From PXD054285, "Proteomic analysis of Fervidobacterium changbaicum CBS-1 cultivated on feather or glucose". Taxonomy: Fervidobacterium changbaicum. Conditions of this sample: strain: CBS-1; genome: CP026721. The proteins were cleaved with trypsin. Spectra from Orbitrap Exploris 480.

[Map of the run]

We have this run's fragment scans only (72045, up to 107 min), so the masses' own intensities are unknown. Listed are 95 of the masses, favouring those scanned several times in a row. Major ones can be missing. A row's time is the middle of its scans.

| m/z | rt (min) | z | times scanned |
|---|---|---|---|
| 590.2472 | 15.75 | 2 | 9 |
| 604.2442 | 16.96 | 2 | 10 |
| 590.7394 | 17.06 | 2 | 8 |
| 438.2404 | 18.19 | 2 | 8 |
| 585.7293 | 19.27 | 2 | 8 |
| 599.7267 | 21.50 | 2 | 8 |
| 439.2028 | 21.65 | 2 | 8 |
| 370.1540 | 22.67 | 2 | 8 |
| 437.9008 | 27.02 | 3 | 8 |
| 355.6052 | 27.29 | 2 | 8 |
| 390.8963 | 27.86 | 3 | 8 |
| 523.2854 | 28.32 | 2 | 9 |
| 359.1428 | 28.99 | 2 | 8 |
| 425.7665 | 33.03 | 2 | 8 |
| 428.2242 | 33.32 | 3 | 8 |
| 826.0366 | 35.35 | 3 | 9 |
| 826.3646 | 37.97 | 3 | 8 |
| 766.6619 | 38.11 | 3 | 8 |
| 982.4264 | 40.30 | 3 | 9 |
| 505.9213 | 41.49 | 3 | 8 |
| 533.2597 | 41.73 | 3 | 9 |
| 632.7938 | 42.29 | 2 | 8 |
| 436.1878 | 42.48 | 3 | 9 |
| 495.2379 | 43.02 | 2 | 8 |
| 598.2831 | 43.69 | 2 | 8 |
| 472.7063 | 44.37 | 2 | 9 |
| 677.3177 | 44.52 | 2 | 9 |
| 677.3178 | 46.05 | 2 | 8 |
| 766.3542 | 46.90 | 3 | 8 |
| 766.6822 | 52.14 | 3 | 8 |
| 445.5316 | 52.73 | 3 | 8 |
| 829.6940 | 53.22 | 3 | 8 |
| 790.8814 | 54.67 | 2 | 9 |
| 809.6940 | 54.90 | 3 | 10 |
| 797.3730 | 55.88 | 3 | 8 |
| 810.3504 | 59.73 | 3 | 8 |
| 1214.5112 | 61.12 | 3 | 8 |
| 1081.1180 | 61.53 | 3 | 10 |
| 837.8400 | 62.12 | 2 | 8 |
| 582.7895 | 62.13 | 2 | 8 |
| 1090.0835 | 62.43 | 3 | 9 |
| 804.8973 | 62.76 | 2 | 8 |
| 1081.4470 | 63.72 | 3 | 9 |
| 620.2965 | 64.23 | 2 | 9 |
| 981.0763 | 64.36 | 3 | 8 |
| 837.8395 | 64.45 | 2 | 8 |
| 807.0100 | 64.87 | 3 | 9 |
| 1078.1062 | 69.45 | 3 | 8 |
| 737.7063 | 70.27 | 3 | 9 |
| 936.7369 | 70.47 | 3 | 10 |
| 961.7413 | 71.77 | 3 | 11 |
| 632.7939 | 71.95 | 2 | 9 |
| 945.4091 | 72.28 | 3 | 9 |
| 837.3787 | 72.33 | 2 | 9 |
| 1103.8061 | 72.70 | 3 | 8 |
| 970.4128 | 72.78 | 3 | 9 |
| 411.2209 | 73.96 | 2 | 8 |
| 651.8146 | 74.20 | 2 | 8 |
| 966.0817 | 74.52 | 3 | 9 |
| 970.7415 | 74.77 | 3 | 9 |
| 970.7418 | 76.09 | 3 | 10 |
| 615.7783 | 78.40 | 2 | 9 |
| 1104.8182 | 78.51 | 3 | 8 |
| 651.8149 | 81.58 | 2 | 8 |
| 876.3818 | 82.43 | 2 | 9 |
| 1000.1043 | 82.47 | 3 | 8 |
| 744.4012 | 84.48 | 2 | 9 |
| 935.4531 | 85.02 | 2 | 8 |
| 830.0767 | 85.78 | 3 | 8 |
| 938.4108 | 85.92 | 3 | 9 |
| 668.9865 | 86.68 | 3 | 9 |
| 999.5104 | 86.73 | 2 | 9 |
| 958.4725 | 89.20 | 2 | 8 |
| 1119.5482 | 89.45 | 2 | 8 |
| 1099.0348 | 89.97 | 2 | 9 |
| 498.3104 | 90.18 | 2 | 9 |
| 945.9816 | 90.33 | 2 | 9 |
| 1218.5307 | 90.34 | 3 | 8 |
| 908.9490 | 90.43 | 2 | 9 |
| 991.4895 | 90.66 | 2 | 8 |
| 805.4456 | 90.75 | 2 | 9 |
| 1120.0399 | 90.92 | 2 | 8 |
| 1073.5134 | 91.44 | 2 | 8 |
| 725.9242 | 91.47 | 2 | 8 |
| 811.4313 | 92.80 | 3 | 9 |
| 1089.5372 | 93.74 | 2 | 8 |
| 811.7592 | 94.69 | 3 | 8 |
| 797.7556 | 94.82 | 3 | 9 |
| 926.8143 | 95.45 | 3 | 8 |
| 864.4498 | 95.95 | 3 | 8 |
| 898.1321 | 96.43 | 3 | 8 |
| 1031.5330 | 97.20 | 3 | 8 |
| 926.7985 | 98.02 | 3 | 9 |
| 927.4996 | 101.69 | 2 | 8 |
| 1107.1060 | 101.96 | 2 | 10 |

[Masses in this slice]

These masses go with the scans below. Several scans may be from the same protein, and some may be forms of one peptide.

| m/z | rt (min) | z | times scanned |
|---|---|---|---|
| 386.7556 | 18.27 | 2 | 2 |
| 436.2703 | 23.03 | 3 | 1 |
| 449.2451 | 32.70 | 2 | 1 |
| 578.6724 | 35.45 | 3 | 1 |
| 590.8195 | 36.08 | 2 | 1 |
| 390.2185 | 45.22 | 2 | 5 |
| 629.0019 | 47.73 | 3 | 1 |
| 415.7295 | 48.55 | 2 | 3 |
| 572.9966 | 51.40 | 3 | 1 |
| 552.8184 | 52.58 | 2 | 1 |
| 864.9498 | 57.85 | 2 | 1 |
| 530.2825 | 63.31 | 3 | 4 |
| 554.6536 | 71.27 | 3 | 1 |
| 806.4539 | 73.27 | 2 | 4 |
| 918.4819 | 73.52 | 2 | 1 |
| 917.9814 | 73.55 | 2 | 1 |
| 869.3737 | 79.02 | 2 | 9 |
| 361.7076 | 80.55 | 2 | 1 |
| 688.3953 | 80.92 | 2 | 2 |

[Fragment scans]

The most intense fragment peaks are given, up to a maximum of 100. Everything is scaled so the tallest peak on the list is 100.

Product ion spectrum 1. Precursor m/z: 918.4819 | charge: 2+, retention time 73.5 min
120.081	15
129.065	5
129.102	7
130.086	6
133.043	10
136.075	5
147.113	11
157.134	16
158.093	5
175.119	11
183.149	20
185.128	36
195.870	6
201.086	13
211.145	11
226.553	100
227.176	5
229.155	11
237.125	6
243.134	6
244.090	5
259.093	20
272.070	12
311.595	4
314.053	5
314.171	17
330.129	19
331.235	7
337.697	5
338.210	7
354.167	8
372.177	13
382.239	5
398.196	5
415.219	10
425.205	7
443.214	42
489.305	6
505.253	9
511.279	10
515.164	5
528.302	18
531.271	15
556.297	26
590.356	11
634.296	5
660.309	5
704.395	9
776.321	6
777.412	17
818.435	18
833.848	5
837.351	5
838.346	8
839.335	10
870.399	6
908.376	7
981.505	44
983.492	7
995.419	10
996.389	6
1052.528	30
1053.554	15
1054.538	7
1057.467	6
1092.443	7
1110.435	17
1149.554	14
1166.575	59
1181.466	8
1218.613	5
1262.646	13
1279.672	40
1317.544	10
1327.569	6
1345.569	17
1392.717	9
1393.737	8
Peak assignments:
* 129.102 = y1-18
* 130.086 = y1-17
* 136.075 = Y immonium
* 147.113 = y1
* 157.134 = a2
* 185.128 = b2
* 201.086 = internal-AE
* 227.176 = internal-LL
* 243.134 = internal-EL
* 259.093 = internal-EE
* 314.171 = b3
* 330.129 = internal-AEE
* 331.235 = y3
* 354.167 = internal-EEL-18
* 372.177 = internal-EEL
* 415.219 = a4
* 425.205 = b4-18
* 443.214 = b4
* 489.305 = y5
* 528.302 = a5
* 556.297 = b5
* 590.356 = y6
* 704.395 = y7
* 818.435 = y8
* 981.505 = y9
* 1052.528 = y10
* 1149.554 = y11-17
* 1166.575 = y11
* 1262.646 = y12-17
* 1279.672 = y12
Candidate: LAEELLNAYNNTGTAIK with an M+1 precursor (prob. 0.99)

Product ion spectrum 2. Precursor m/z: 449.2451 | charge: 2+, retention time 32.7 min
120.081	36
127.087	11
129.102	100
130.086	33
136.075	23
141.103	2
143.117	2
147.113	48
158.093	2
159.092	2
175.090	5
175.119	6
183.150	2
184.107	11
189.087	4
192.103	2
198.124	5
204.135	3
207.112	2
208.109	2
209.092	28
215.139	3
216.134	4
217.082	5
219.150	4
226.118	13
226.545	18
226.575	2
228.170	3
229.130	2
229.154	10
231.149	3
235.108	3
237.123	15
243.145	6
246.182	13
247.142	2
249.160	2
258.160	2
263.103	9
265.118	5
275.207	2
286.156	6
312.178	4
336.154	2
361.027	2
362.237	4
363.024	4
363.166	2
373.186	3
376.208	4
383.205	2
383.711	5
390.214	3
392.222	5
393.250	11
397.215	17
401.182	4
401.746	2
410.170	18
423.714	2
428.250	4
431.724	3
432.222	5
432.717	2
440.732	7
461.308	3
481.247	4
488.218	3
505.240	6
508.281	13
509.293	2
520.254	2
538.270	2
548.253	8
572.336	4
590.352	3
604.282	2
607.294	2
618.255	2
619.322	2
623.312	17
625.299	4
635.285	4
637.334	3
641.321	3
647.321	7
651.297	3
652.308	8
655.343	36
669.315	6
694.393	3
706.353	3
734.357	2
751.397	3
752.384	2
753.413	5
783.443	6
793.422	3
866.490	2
Peak assignments: no ion series assigned
Candidate: no confident match

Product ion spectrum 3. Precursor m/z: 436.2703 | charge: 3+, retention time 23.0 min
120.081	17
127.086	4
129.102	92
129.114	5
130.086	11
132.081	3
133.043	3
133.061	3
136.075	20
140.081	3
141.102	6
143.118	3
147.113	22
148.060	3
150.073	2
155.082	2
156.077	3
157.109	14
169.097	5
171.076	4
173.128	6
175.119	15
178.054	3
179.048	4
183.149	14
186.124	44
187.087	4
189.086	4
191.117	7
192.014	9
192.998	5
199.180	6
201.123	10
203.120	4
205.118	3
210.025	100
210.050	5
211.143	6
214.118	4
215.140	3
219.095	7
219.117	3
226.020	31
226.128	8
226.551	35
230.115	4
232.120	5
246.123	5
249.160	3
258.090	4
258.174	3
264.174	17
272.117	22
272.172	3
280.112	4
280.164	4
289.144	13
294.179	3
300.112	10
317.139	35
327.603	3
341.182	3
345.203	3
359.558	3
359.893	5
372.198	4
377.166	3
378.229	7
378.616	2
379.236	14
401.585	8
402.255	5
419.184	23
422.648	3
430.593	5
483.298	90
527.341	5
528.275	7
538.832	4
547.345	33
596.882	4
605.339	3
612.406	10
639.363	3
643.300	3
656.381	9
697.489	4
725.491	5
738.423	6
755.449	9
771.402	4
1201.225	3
Peak assignments:
* 129.114 = R immonium
* 157.109 = y1-18
* 175.119 = y1
* 186.124 = a2
* 214.118 = b2
* 264.174 = y4(2+)
* 272.172 = y2
* 378.229 = y6(2+)
* 430.593 = parent-17(3+)
* 483.298 = y8(2+)
* 527.341 = y4
* 538.832 = y9-17(2+)
* 547.345 = y9(2+)
* 596.882 = y10(2+)
* 656.381 = y5
* 738.423 = y6-17
* 755.449 = y6
Candidate: NVKPIVEVRPR (prob. 0.99)

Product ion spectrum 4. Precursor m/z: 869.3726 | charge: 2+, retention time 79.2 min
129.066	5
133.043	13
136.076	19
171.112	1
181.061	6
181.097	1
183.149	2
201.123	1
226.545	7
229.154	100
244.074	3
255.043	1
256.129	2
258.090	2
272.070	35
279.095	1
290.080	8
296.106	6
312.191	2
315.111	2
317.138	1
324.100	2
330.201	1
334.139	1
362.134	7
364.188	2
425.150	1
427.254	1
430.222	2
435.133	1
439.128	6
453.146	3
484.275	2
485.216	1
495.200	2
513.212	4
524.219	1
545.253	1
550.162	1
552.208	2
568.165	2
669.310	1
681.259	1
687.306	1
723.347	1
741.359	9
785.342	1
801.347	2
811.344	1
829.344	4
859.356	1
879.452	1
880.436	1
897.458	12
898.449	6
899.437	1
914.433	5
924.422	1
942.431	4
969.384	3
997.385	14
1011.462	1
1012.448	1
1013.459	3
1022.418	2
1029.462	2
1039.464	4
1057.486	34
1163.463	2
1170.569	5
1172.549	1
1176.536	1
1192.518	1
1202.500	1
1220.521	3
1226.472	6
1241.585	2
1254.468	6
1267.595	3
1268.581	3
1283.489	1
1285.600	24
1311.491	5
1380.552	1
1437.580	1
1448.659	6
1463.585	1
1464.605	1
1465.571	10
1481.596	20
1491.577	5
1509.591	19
Peak assignments: no ion series assigned
Candidate: none found

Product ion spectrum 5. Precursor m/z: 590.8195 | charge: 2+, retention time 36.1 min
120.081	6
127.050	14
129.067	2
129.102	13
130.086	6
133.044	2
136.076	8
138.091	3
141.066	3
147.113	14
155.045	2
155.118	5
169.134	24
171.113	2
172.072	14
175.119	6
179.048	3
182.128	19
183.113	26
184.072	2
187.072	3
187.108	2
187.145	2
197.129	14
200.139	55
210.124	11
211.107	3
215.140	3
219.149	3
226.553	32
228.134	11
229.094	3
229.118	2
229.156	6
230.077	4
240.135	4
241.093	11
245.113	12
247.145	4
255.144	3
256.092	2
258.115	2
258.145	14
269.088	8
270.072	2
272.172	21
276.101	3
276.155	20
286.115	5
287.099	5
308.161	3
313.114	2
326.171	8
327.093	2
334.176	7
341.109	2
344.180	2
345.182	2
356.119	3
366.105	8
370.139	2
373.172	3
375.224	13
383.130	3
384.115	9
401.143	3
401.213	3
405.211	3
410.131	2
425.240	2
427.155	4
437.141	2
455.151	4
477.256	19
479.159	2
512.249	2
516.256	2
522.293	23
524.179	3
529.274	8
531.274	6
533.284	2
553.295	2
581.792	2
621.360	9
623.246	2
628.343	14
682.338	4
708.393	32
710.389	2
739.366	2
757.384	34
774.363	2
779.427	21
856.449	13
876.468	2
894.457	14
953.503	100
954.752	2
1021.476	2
Peak assignments:
* 175.119 = y1
* 200.139 = a2
* 210.124 = b2-18
* 211.107 = b2-17
* 228.134 = b2
* 255.144 = y2-17
* 272.172 = y2
* 308.161 = b3-17
* 326.171 = internal-PVE
* 401.213 = y3
* 425.240 = internal-VPVE
* 477.256 = y8(2+)
* 512.249 = y4-17
* 529.274 = y4
* 553.295 = b5
* 628.343 = y5
* 682.338 = internal-PVEVQE
* 739.366 = y6-18
* 757.384 = y6
* 856.449 = y7
* 953.503 = y8
Candidate: QVPVEVQEPR (prob. 0.99)

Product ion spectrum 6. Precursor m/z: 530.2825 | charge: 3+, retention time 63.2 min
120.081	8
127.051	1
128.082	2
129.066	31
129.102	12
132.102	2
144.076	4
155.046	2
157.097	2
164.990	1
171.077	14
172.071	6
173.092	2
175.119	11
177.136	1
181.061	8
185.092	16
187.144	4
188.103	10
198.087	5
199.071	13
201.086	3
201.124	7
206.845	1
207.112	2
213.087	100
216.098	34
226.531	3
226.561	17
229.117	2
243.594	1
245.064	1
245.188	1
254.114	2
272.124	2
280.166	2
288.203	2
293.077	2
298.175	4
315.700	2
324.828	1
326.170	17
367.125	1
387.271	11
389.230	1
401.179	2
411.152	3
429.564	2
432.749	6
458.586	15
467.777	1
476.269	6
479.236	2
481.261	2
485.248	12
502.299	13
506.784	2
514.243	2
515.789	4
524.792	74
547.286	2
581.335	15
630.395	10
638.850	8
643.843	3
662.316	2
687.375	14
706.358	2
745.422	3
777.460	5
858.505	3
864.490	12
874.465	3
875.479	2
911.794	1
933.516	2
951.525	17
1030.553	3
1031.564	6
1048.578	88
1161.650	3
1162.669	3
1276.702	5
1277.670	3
Peak assignments: no ion series assigned
Candidate: unidentified

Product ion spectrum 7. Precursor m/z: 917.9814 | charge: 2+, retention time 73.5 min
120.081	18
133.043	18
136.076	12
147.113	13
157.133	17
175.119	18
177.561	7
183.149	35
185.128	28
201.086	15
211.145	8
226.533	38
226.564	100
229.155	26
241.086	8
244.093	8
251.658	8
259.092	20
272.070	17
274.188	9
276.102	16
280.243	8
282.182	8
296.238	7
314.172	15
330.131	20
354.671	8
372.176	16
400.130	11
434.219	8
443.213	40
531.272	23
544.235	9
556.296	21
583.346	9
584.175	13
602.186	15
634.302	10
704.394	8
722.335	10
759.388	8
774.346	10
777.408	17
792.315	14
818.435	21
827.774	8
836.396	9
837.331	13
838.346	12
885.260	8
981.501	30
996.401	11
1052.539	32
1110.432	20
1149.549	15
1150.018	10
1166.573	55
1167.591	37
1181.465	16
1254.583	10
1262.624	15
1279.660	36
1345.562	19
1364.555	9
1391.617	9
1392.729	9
Peak assignments:
* 136.076 = Y immonium
* 147.113 = y1
* 157.133 = a2
* 185.128 = b2
* 314.172 = b3
* 330.131 = internal-AEE
* 372.176 = internal-EEL
* 443.213 = b4
* 556.296 = b5
* 704.394 = y7
* 818.435 = y8
* 981.501 = y9
* 1052.539 = y10
* 1149.549 = y11-17
* 1166.573 = y11
* 1262.624 = y12-17
* 1279.660 = y12
* 1392.729 = y13
Candidate: LAEELLNAYNNTGTAIK (prob. 0.99)

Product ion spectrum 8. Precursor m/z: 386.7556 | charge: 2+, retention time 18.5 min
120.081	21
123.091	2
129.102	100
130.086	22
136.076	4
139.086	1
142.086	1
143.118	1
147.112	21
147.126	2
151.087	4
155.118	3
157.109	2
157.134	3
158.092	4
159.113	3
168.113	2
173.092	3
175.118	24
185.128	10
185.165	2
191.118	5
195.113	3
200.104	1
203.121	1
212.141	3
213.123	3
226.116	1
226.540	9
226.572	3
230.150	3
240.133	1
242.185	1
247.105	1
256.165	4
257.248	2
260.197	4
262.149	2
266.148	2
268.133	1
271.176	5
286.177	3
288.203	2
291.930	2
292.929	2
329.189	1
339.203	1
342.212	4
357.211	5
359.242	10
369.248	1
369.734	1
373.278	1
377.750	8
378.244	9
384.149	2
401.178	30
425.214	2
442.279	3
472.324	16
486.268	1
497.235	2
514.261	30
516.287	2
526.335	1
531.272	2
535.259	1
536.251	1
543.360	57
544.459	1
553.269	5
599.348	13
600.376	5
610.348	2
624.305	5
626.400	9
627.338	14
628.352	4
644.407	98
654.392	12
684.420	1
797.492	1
Peak assignments:
* 157.109 = y1-18
* 158.092 = y1-17
* 175.118 = y1
* 212.141 = b2-18
* 213.123 = b2-17
* 230.150 = b2
* 256.165 = internal-ALA
* 271.176 = y2-17
* 286.177 = internal-TAL
* 288.203 = y2
* 342.212 = y3-17
* 357.211 = internal-TALA
* 359.242 = y3
* 369.248 = internal-ALAI
* 377.750 = parent-18(2+)
* 378.244 = parent-17(2+)
* 472.324 = y4
* 526.335 = y5-17
* 543.360 = y5
* 626.400 = y6-18
* 644.407 = y6
Candidate: KTALAIR (prob. 0.99)

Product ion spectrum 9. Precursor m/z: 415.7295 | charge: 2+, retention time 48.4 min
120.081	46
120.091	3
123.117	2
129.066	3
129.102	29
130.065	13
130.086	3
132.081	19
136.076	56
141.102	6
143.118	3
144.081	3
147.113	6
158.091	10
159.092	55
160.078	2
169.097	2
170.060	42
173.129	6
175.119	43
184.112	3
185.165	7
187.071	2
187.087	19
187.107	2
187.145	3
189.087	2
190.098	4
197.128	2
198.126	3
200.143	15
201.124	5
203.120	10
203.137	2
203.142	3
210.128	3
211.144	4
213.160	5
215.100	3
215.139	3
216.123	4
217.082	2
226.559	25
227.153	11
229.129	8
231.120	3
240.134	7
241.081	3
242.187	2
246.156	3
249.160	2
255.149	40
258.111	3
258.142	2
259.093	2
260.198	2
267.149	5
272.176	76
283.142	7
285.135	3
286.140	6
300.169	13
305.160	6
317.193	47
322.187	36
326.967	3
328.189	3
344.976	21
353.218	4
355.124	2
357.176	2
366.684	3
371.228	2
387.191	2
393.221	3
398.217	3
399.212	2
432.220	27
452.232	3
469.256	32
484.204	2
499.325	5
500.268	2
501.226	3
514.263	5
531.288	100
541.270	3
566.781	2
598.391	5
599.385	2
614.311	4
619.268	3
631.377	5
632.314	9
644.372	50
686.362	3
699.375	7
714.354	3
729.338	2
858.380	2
Peak assignments:
* 158.091 = y1-17
* 159.092 = W immonium
* 175.119 = y1
* 229.129 = y2-17
* 246.156 = y2
* 258.111 = internal-DAA
* 272.176 = a2
* 286.140 = internal-VDA
* 300.169 = b2
* 317.193 = y3
* 328.189 = internal-IVD
* 357.176 = internal-VDAA
* 432.220 = y4
* 514.263 = b4
* 531.288 = y5
* 644.372 = y6
Candidate: WIVDAAR (prob. 0.99)

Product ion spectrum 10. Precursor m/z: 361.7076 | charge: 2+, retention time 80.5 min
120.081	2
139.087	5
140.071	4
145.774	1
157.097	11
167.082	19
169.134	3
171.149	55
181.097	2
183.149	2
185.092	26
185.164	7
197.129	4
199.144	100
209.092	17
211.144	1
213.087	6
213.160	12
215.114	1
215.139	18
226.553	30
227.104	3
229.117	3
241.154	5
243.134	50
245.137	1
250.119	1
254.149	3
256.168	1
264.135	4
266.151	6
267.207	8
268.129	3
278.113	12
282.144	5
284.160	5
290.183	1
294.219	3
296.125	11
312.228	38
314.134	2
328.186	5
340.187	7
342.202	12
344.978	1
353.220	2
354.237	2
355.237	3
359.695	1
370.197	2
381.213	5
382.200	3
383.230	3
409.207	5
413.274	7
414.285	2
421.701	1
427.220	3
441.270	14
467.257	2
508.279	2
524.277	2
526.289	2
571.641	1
Peak assignments:
* 171.149 = a2
* 197.129 = y2-18
* 199.144 = b2
* 215.139 = y2
* 409.207 = y4-18
* 427.220 = y4
* 508.279 = b5
* 524.277 = y5
Candidate: VVPPDPV (prob. 0.80); another sequence or form (prob. 0.20)

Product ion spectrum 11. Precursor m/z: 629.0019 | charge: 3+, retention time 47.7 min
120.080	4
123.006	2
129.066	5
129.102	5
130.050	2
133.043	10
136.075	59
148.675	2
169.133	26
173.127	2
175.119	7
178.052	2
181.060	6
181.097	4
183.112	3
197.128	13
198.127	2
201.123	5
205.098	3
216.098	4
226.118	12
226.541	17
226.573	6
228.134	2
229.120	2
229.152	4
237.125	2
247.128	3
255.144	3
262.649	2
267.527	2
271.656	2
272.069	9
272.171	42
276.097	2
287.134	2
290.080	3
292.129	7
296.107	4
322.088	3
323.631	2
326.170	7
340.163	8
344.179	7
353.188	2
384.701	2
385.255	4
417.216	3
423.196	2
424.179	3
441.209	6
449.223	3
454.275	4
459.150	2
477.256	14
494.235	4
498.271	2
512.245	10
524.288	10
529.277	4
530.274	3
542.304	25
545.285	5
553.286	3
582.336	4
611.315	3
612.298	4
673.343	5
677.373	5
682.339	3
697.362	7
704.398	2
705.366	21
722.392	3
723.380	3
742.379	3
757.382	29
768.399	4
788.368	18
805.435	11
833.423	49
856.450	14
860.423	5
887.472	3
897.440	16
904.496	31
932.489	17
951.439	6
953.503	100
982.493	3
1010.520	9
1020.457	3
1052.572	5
Against scan 5, this peptide measures about 704.36 Da heavier. The peaks in common include that scan's y1, y2, y6, y7, y8 and y8(2+). Shifted by that mass: scan 5's b2 to 932.489 (b9 here).
Peak assignments:
* 120.080 = b2-17(2+)
* 129.066 = internal-GA
* 136.075 = Y immonium
* 169.133 = internal-VP-28
* 175.119 = y1
* 197.128 = internal-VP
* 201.123 = internal-VE-28
* 228.134 = internal-QV
* 229.120 = internal-VE
* 255.144 = y2-17
* 262.649 = b6-18(2+)
* 271.656 = b6(2+)
* 272.171 = y2
* 287.134 = internal-GGAT
* 292.129 = internal-YQ
* 326.170 = internal-PVE
* 344.179 = b7-18(2+)
* 353.188 = b7(2+)
* 417.216 = b8(2+)
* 477.256 = y8(2+)
* 512.245 = y4-17
* 524.288 = b6-18
* 542.304 = b6
* 611.315 = y5-17
* 677.373 = a7
* 682.339 = internal-PVEVQE
* 705.366 = b7
* 757.382 = y6
* 805.435 = a8
* 833.423 = b8
* 856.450 = y7
* 904.496 = a9
* 932.489 = b9
* 953.503 = y8
* 1052.572 = y9
Candidate: RVGGATYQVPVEVQEPR (prob. 0.99)

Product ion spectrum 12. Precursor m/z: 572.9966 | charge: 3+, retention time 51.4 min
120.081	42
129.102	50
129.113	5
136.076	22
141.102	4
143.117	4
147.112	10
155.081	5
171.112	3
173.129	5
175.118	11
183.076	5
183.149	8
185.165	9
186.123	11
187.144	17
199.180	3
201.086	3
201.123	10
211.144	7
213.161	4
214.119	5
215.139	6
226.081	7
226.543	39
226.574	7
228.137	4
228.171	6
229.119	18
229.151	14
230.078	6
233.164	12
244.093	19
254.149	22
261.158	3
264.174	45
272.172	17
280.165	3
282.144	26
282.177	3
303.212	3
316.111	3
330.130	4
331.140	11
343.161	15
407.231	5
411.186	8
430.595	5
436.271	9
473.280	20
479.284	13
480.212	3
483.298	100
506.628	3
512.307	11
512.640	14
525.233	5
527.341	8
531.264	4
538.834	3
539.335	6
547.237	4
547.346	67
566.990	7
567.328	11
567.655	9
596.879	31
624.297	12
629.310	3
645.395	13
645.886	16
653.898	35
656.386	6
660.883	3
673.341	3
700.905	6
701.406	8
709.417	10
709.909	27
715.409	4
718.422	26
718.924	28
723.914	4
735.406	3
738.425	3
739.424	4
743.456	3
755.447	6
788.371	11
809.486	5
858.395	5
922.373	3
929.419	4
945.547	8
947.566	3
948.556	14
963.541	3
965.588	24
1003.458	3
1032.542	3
Against scan 3, this peptide measures about 410.18 Da heavier. Recurring here: that scan's y2, y4, y4(2+), y5, y6, y8(2+), y9(2+) and y10(2+). Shifted by that mass: scan 3's b2 to 624.297 (b6 here).
Peak assignments:
* 129.113 = R immonium
* 143.117 = internal-AV-28
* 155.081 = a2
* 171.112 = internal-AV
* 175.118 = y1
* 183.076 = b2
* 183.149 = internal-PI-28
* 185.165 = internal-IV-28
* 186.123 = internal-NV-28
* 201.123 = internal-VE-28
* 211.144 = internal-PI
* 213.161 = internal-IV
* 214.119 = internal-NV
* 226.081 = internal-EN-18
* 228.171 = internal-VK
* 229.119 = internal-VE
* 244.093 = internal-EN
* 254.149 = a3
* 264.174 = y4(2+)
* 272.172 = y2
* 282.144 = b3
* 343.161 = internal-VEN
* 411.186 = b4
* 479.284 = y12(3+)
* 483.298 = y8(2+)
* 512.307 = y13(3+)
* 512.640 = y13(3+) M+1
* 525.233 = b5
* 527.341 = y4
* 538.834 = y9-17(2+)
* 547.346 = y9(2+)
* 566.990 = parent-18(3+)
* 567.328 = parent-18(3+) M+1
* 596.879 = y10(2+)
* 624.297 = b6
* 645.395 = y11-17(2+)
* 653.898 = y11(2+)
* 656.386 = y5
* 709.417 = y12-18(2+)
* 709.909 = y12-17(2+)
* 718.422 = y12(2+)
* 718.924 = y12(2+) M+1
* 738.425 = y6-17
* 755.447 = y6
* 948.556 = y8-17
* 965.588 = y8
Candidate: (pyro)-QAVENVKPIVEVRPR (prob. 0.99)

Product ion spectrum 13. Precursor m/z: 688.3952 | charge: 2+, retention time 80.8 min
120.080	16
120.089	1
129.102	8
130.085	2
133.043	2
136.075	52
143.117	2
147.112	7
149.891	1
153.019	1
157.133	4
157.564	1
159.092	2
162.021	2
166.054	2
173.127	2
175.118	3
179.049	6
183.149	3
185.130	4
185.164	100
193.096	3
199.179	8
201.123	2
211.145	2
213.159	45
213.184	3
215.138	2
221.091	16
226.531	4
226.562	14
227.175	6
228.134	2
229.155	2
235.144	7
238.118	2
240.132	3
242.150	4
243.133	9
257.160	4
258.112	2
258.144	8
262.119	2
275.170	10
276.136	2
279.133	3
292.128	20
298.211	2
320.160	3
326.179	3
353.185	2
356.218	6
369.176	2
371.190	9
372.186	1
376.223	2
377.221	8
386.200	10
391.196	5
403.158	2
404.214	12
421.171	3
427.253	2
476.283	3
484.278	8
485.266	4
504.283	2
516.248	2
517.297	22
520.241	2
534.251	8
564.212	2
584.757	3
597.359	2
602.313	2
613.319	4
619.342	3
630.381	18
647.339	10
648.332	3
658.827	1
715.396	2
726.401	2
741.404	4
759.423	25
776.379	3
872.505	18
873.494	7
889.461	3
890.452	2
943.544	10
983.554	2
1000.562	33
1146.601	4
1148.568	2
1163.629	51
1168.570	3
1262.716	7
Peak assignments:
* 129.102 = y1-18
* 130.085 = y1-17
* 136.075 = Y immonium
* 147.112 = y1
* 157.133 = internal-AI-28
* 185.130 = internal-AI
* 185.164 = a2
* 193.096 = internal-YG-28
* 199.179 = internal-IL-28
* 213.159 = b2
* 215.138 = internal-IE-28
* 221.091 = internal-YG
* 227.175 = internal-IL
* 242.150 = internal-GAI
* 243.133 = internal-IE
* 257.160 = y2-18
* 258.144 = y2-17
* 275.170 = y2
* 292.128 = internal-YGA
* 320.160 = internal-VYG
* 356.218 = internal-IEI
* 371.190 = internal-LEQ
* 376.223 = b3
* 386.200 = y3-18
* 391.196 = internal-VYGA
* 404.214 = y3
* 427.253 = internal-AIEI
* 476.283 = a5
* 484.278 = internal-ILEQ
* 504.283 = b5
* 517.297 = y4
* 630.381 = y5
* 741.404 = y6-18
* 759.423 = y6
* 872.505 = y7
* 943.544 = y8
* 1000.562 = y9
* 1146.601 = y10-17
* 1163.629 = y10
Candidate: IVYGAIEILEQK (prob. 0.99)

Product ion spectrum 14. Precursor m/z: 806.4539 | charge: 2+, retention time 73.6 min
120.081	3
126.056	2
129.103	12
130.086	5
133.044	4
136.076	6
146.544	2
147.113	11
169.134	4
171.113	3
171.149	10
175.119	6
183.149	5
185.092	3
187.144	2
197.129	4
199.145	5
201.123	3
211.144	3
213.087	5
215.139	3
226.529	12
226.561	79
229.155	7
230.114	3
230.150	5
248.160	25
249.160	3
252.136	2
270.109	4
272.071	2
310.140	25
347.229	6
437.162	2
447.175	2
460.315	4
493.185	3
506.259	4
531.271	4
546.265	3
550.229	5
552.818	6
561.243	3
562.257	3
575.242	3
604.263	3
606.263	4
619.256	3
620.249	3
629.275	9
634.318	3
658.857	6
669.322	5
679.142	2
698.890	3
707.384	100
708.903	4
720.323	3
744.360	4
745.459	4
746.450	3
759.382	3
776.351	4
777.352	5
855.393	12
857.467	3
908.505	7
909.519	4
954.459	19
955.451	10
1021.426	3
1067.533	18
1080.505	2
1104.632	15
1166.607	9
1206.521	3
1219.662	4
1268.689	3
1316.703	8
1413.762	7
Peak assignments:
* 129.103 = y1-18
* 130.086 = y1-17
* 136.076 = Y immonium
* 147.113 = y1
* 171.149 = a2
* 199.145 = b2
* 230.150 = y2-18
* 248.160 = y2
* 310.140 = internal-PPD
* 347.229 = y3
* 460.315 = y4
* 506.259 = internal-PPDPV
* 552.818 = y10(2+)
* 658.857 = y12(2+)
* 669.322 = internal-PPDPVY
* 707.384 = y13(2+)
* 908.505 = y8
* 1104.632 = y10
* 1219.662 = y11
* 1316.703 = y12
* 1413.762 = y13
Candidate: VVPPDPVYGEVLVTK (prob. 0.99)

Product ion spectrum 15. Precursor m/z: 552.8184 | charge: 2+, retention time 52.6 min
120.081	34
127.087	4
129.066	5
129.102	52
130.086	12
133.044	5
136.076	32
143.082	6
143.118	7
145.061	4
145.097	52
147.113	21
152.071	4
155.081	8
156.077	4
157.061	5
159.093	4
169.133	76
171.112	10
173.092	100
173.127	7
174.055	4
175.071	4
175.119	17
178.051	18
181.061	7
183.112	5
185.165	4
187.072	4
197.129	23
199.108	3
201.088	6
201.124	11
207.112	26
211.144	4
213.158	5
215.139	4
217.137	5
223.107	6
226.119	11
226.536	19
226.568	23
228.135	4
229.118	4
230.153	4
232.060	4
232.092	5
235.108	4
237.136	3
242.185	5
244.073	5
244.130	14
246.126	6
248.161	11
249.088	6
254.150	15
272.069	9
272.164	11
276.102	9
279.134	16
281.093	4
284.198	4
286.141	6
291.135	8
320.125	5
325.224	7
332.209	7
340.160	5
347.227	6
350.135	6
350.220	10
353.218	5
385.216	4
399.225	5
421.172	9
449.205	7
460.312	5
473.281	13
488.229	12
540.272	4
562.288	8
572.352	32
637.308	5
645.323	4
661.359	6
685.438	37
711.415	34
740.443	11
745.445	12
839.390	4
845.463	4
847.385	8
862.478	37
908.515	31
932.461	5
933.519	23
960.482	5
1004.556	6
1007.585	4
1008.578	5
Relative to scan 14, this peptide measures about 507.27 Da lighter. Shared peaks include that scan's y1, y2, y3, y4 and y8.
Peak assignments:
* 129.102 = y1-18
* 130.086 = y1-17
* 136.076 = Y immonium
* 147.113 = y1
* 169.133 = a2
* 197.129 = b2
* 230.153 = y2-18
* 248.161 = y2
* 347.227 = y3
* 460.312 = y4
* 645.323 = b6
* 745.445 = y7
* 908.515 = y8
* 1007.585 = y9
Candidate: PVYGEVLVTK (prob. 0.90)

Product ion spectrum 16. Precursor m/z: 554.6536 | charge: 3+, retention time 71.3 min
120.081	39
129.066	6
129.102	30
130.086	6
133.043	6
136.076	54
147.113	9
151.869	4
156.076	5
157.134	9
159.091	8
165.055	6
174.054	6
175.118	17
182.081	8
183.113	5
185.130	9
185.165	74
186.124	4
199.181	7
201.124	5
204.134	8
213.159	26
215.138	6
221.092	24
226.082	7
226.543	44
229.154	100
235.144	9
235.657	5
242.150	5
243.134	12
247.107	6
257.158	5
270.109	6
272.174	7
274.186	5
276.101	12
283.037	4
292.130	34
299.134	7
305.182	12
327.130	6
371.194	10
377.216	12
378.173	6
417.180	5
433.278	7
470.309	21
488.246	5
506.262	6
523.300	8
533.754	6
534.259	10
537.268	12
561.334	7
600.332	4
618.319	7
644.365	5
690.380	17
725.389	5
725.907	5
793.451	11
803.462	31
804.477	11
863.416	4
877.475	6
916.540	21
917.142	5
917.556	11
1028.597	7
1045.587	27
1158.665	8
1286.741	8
Compared with scan 13, this peptide measures about 286.16 Da heavier. Shared peaks include that scan's b2 and y1. Shifted by that mass: that scan's y2 to 561.334 (y5 here), y3 to 690.380 (y6 here), y4 to 803.462 (y7 here), y5 to 916.540 (y8 here), y6 to 1045.587 (y9 here).
Peak assignments:
* 129.102 = y1-18
* 130.086 = y1-17
* 136.076 = Y immonium
* 147.113 = y1
* 185.165 = a2
* 186.124 = y2-18
* 204.134 = y2
* 213.159 = b2
* 242.150 = internal-GAI
* 292.130 = internal-YGA
* 305.182 = y3
* 371.194 = internal-LEQ
* 433.278 = y4
* 523.300 = y9(2+)
* 561.334 = y5
* 690.380 = y6
* 725.389 = y13(2+)
* 803.462 = y7
* 916.540 = y8
* 1045.587 = y9
* 1158.665 = y10
* 1286.741 = y12
Candidate: IVYGAIEILEQKTGK (prob. 0.99)

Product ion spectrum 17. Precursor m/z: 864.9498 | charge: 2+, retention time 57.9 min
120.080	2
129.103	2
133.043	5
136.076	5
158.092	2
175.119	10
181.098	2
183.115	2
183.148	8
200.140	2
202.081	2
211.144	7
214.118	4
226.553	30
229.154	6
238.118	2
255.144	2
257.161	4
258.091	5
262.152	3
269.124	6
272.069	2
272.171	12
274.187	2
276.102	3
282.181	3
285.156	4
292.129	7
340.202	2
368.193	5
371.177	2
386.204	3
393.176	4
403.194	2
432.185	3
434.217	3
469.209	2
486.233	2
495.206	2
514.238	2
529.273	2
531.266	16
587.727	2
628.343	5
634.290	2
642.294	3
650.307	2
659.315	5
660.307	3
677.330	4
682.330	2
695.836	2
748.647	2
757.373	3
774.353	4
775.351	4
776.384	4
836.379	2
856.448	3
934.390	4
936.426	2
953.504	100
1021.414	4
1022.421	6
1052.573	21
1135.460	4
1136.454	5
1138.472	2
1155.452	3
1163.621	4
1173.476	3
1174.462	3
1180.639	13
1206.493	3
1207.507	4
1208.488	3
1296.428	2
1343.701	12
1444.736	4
Compared with scan 11, the neutral mass is about 156.10 Da lighter. Recurring here: scan 11's y1, y2, y6, y7, y8 and y9. Moved by the same mass: scan 11's b6 to 386.204 (b5 here), b8 to 677.330 (b7 here), b9 to 776.384 (b8 here).
Peak assignments:
* 129.103 = a2
* 136.076 = Y immonium
* 158.092 = y1-17
* 175.119 = y1
* 214.118 = b3
* 255.144 = y2-17
* 257.161 = a4
* 272.171 = y2
* 285.156 = b4
* 292.129 = internal-YQ
* 368.193 = b5-18
* 386.204 = b5
* 393.176 = internal-TYQ
* 529.273 = y4
* 531.266 = b6-18
* 628.343 = y5
* 659.315 = b7-18
* 660.307 = b7-17
* 677.330 = b7
* 757.373 = y6
* 776.384 = b8
* 856.448 = y7
* 953.504 = y8
* 1052.573 = y9
* 1163.621 = y10-17
* 1180.639 = y10
* 1343.701 = y11
* 1444.736 = y12
Candidate: VGGATYQVPVEVQEPR (prob. 0.99)

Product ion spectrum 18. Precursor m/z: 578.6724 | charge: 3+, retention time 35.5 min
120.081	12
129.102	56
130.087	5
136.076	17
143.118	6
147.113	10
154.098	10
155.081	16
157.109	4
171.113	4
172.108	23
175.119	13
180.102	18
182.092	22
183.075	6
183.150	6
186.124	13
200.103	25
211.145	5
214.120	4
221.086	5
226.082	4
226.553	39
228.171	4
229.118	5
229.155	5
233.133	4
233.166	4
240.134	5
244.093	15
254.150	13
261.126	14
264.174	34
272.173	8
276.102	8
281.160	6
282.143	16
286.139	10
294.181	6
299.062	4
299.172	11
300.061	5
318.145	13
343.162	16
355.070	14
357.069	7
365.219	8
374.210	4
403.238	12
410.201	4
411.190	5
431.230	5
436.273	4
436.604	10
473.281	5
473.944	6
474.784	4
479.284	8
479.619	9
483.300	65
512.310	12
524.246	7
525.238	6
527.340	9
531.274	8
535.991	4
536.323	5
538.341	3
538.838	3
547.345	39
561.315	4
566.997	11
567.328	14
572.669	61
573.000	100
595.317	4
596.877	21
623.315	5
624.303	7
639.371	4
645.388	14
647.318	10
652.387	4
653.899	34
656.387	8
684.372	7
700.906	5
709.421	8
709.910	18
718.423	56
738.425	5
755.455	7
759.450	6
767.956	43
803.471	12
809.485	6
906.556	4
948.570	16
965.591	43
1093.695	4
Compared with scan 12, this peptide measures about 17.03 Da heavier. Recurring here: scan 12's y8, y8(2+), y9(2+), y10(2+), y11(2+), y12(2+), y12(3+) and y13(3+). Moved by the same mass: scan 12's b2 to 200.103, b3 to 299.172.
Peak assignments:
* 143.118 = internal-AV-28
* 157.109 = y1-18
* 171.113 = internal-AV
* 172.108 = a2
* 175.119 = y1
* 182.092 = b2-18
* 183.075 = b2-17
* 183.150 = internal-PI-28
* 186.124 = internal-NV-28
* 200.103 = b2
* 211.145 = internal-PI
* 214.120 = internal-NV
* 226.082 = internal-EN-18
* 228.171 = internal-VK
* 229.118 = internal-VE
* 244.093 = internal-EN
* 264.174 = y4(2+)
* 272.173 = y2
* 281.160 = b3-18
* 282.143 = b3-17
* 299.172 = b3
* 343.162 = internal-VEN
* 410.201 = b4-18
* 411.190 = b4-17
* 474.784 = y8-17(2+)
* 479.284 = y12(3+)
* 479.619 = y12(3+) M+1
* 483.300 = y8(2+)
* 512.310 = y13(3+)
* 524.246 = b5-18
* 525.238 = b5-17
* 527.340 = y4
* 538.341 = y9-18(2+)
* 538.838 = y9-17(2+)
* 547.345 = y9(2+)
* 572.669 = parent-18(3+)
* 573.000 = parent-17(3+)
* 596.877 = y10(2+)
* 623.315 = b6-18
* 624.303 = b6-17
* 645.388 = y11-17(2+)
* 653.899 = y11(2+)
* 656.387 = y5
* 709.421 = y12-18(2+)
* 709.910 = y12-17(2+)
* 718.423 = y12(2+)
* 738.425 = y6-17
* 755.455 = y6
* 759.450 = y13-17(2+)
* 767.956 = y13(2+)
* 803.471 = y14(2+)
* 948.570 = y8-17
* 965.591 = y8
* 1093.695 = y9
Candidate: QAVENVKPIVEVRPR (prob. 0.99)

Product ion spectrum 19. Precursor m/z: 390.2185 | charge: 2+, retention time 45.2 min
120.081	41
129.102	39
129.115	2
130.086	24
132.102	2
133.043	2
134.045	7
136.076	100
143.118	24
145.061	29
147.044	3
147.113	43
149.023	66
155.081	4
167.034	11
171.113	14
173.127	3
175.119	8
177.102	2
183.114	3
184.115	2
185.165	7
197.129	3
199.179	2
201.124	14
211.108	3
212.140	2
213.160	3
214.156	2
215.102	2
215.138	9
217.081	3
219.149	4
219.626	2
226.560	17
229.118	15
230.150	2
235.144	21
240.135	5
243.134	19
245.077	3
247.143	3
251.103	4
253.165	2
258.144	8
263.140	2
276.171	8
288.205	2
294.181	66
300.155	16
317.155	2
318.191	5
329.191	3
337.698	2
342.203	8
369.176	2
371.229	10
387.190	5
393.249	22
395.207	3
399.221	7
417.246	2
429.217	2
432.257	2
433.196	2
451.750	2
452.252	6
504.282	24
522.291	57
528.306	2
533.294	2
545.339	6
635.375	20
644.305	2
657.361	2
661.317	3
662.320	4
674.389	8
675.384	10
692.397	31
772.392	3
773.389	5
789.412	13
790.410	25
Peak assignments:
* 120.081 = F immonium
* 129.102 = y1-18
* 130.086 = y1-17
* 143.118 = internal-GI-28
* 145.061 = b2
* 147.113 = y1
* 171.113 = internal-GI
* 201.124 = internal-EV-28
* 211.108 = internal-EV-18
* 215.138 = internal-IE-28
* 219.149 = internal-VF-28
* 229.118 = internal-EV
* 230.150 = a3
* 240.135 = b3-18
* 243.134 = internal-IE
* 247.143 = internal-VF
* 258.144 = b3
* 276.171 = y2-18
* 294.181 = y2
* 300.155 = internal-GIE
* 318.191 = y5(2+)
* 337.698 = y6-18(2+)
* 342.203 = internal-IEV
* 369.176 = b4-18
* 387.190 = b4
* 393.249 = y3
* 399.221 = internal-GIEV
* 504.282 = y4-18
* 522.291 = y4
* 635.375 = y5
* 674.389 = y6-18
* 692.397 = y6
Candidate: SGIEVFK (prob. 0.99)

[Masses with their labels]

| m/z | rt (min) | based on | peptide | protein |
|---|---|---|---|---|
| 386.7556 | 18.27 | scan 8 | KTALAIR | rpsG |
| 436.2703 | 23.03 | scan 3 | NVKPIVEVRPR | rpsG |
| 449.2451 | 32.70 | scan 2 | unassigned | - |
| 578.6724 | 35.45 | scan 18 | QAVENVKPIVEVRPR | rpsG |
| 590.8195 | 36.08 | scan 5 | QVPVEVQEPR | rpsG |
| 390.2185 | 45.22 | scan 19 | SGIEVFK | rpsG |
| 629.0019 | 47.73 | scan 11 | RVGGATYQVPVEVQEPR | rpsG |
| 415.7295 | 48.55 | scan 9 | WIVDAAR | rpsG |
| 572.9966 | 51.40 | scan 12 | (pyro)-QAVENVKPIVEVRPR | rpsG |
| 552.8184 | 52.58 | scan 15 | PVYGEVLVTK | rpsG |
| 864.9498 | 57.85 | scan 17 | VGGATYQVPVEVQEPR | rpsG |
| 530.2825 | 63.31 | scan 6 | unassigned | - |
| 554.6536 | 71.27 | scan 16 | IVYGAIEILEQKTGK | rpsG |
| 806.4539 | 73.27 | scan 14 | VVPPDPVYGEVLVTK | rpsG |
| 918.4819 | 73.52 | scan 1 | LAEELLNAYNNTGTAIK with an M+1 precursor | rpsG |
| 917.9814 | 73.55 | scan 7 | LAEELLNAYNNTGTAIK | rpsG |
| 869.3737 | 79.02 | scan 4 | unassigned | - |
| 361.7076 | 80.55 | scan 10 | VVPPDPV (uncertain) | rpsG, if the peptide is right |
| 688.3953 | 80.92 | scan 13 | IVYGAIEILEQK | rpsG |

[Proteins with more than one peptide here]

- Scans 1, 3, 5, 7, 8, 9, 11, 12, 13, 14, 15, 16, 17, 18 and 19: 13 peptides of Small ribosomal subunit protein uS7 (rpsG, A0ABX5QRV2). These scans cover residues 10-24, 41-108 and 119-135 of its 155 residues. Scan 10 may belong here too.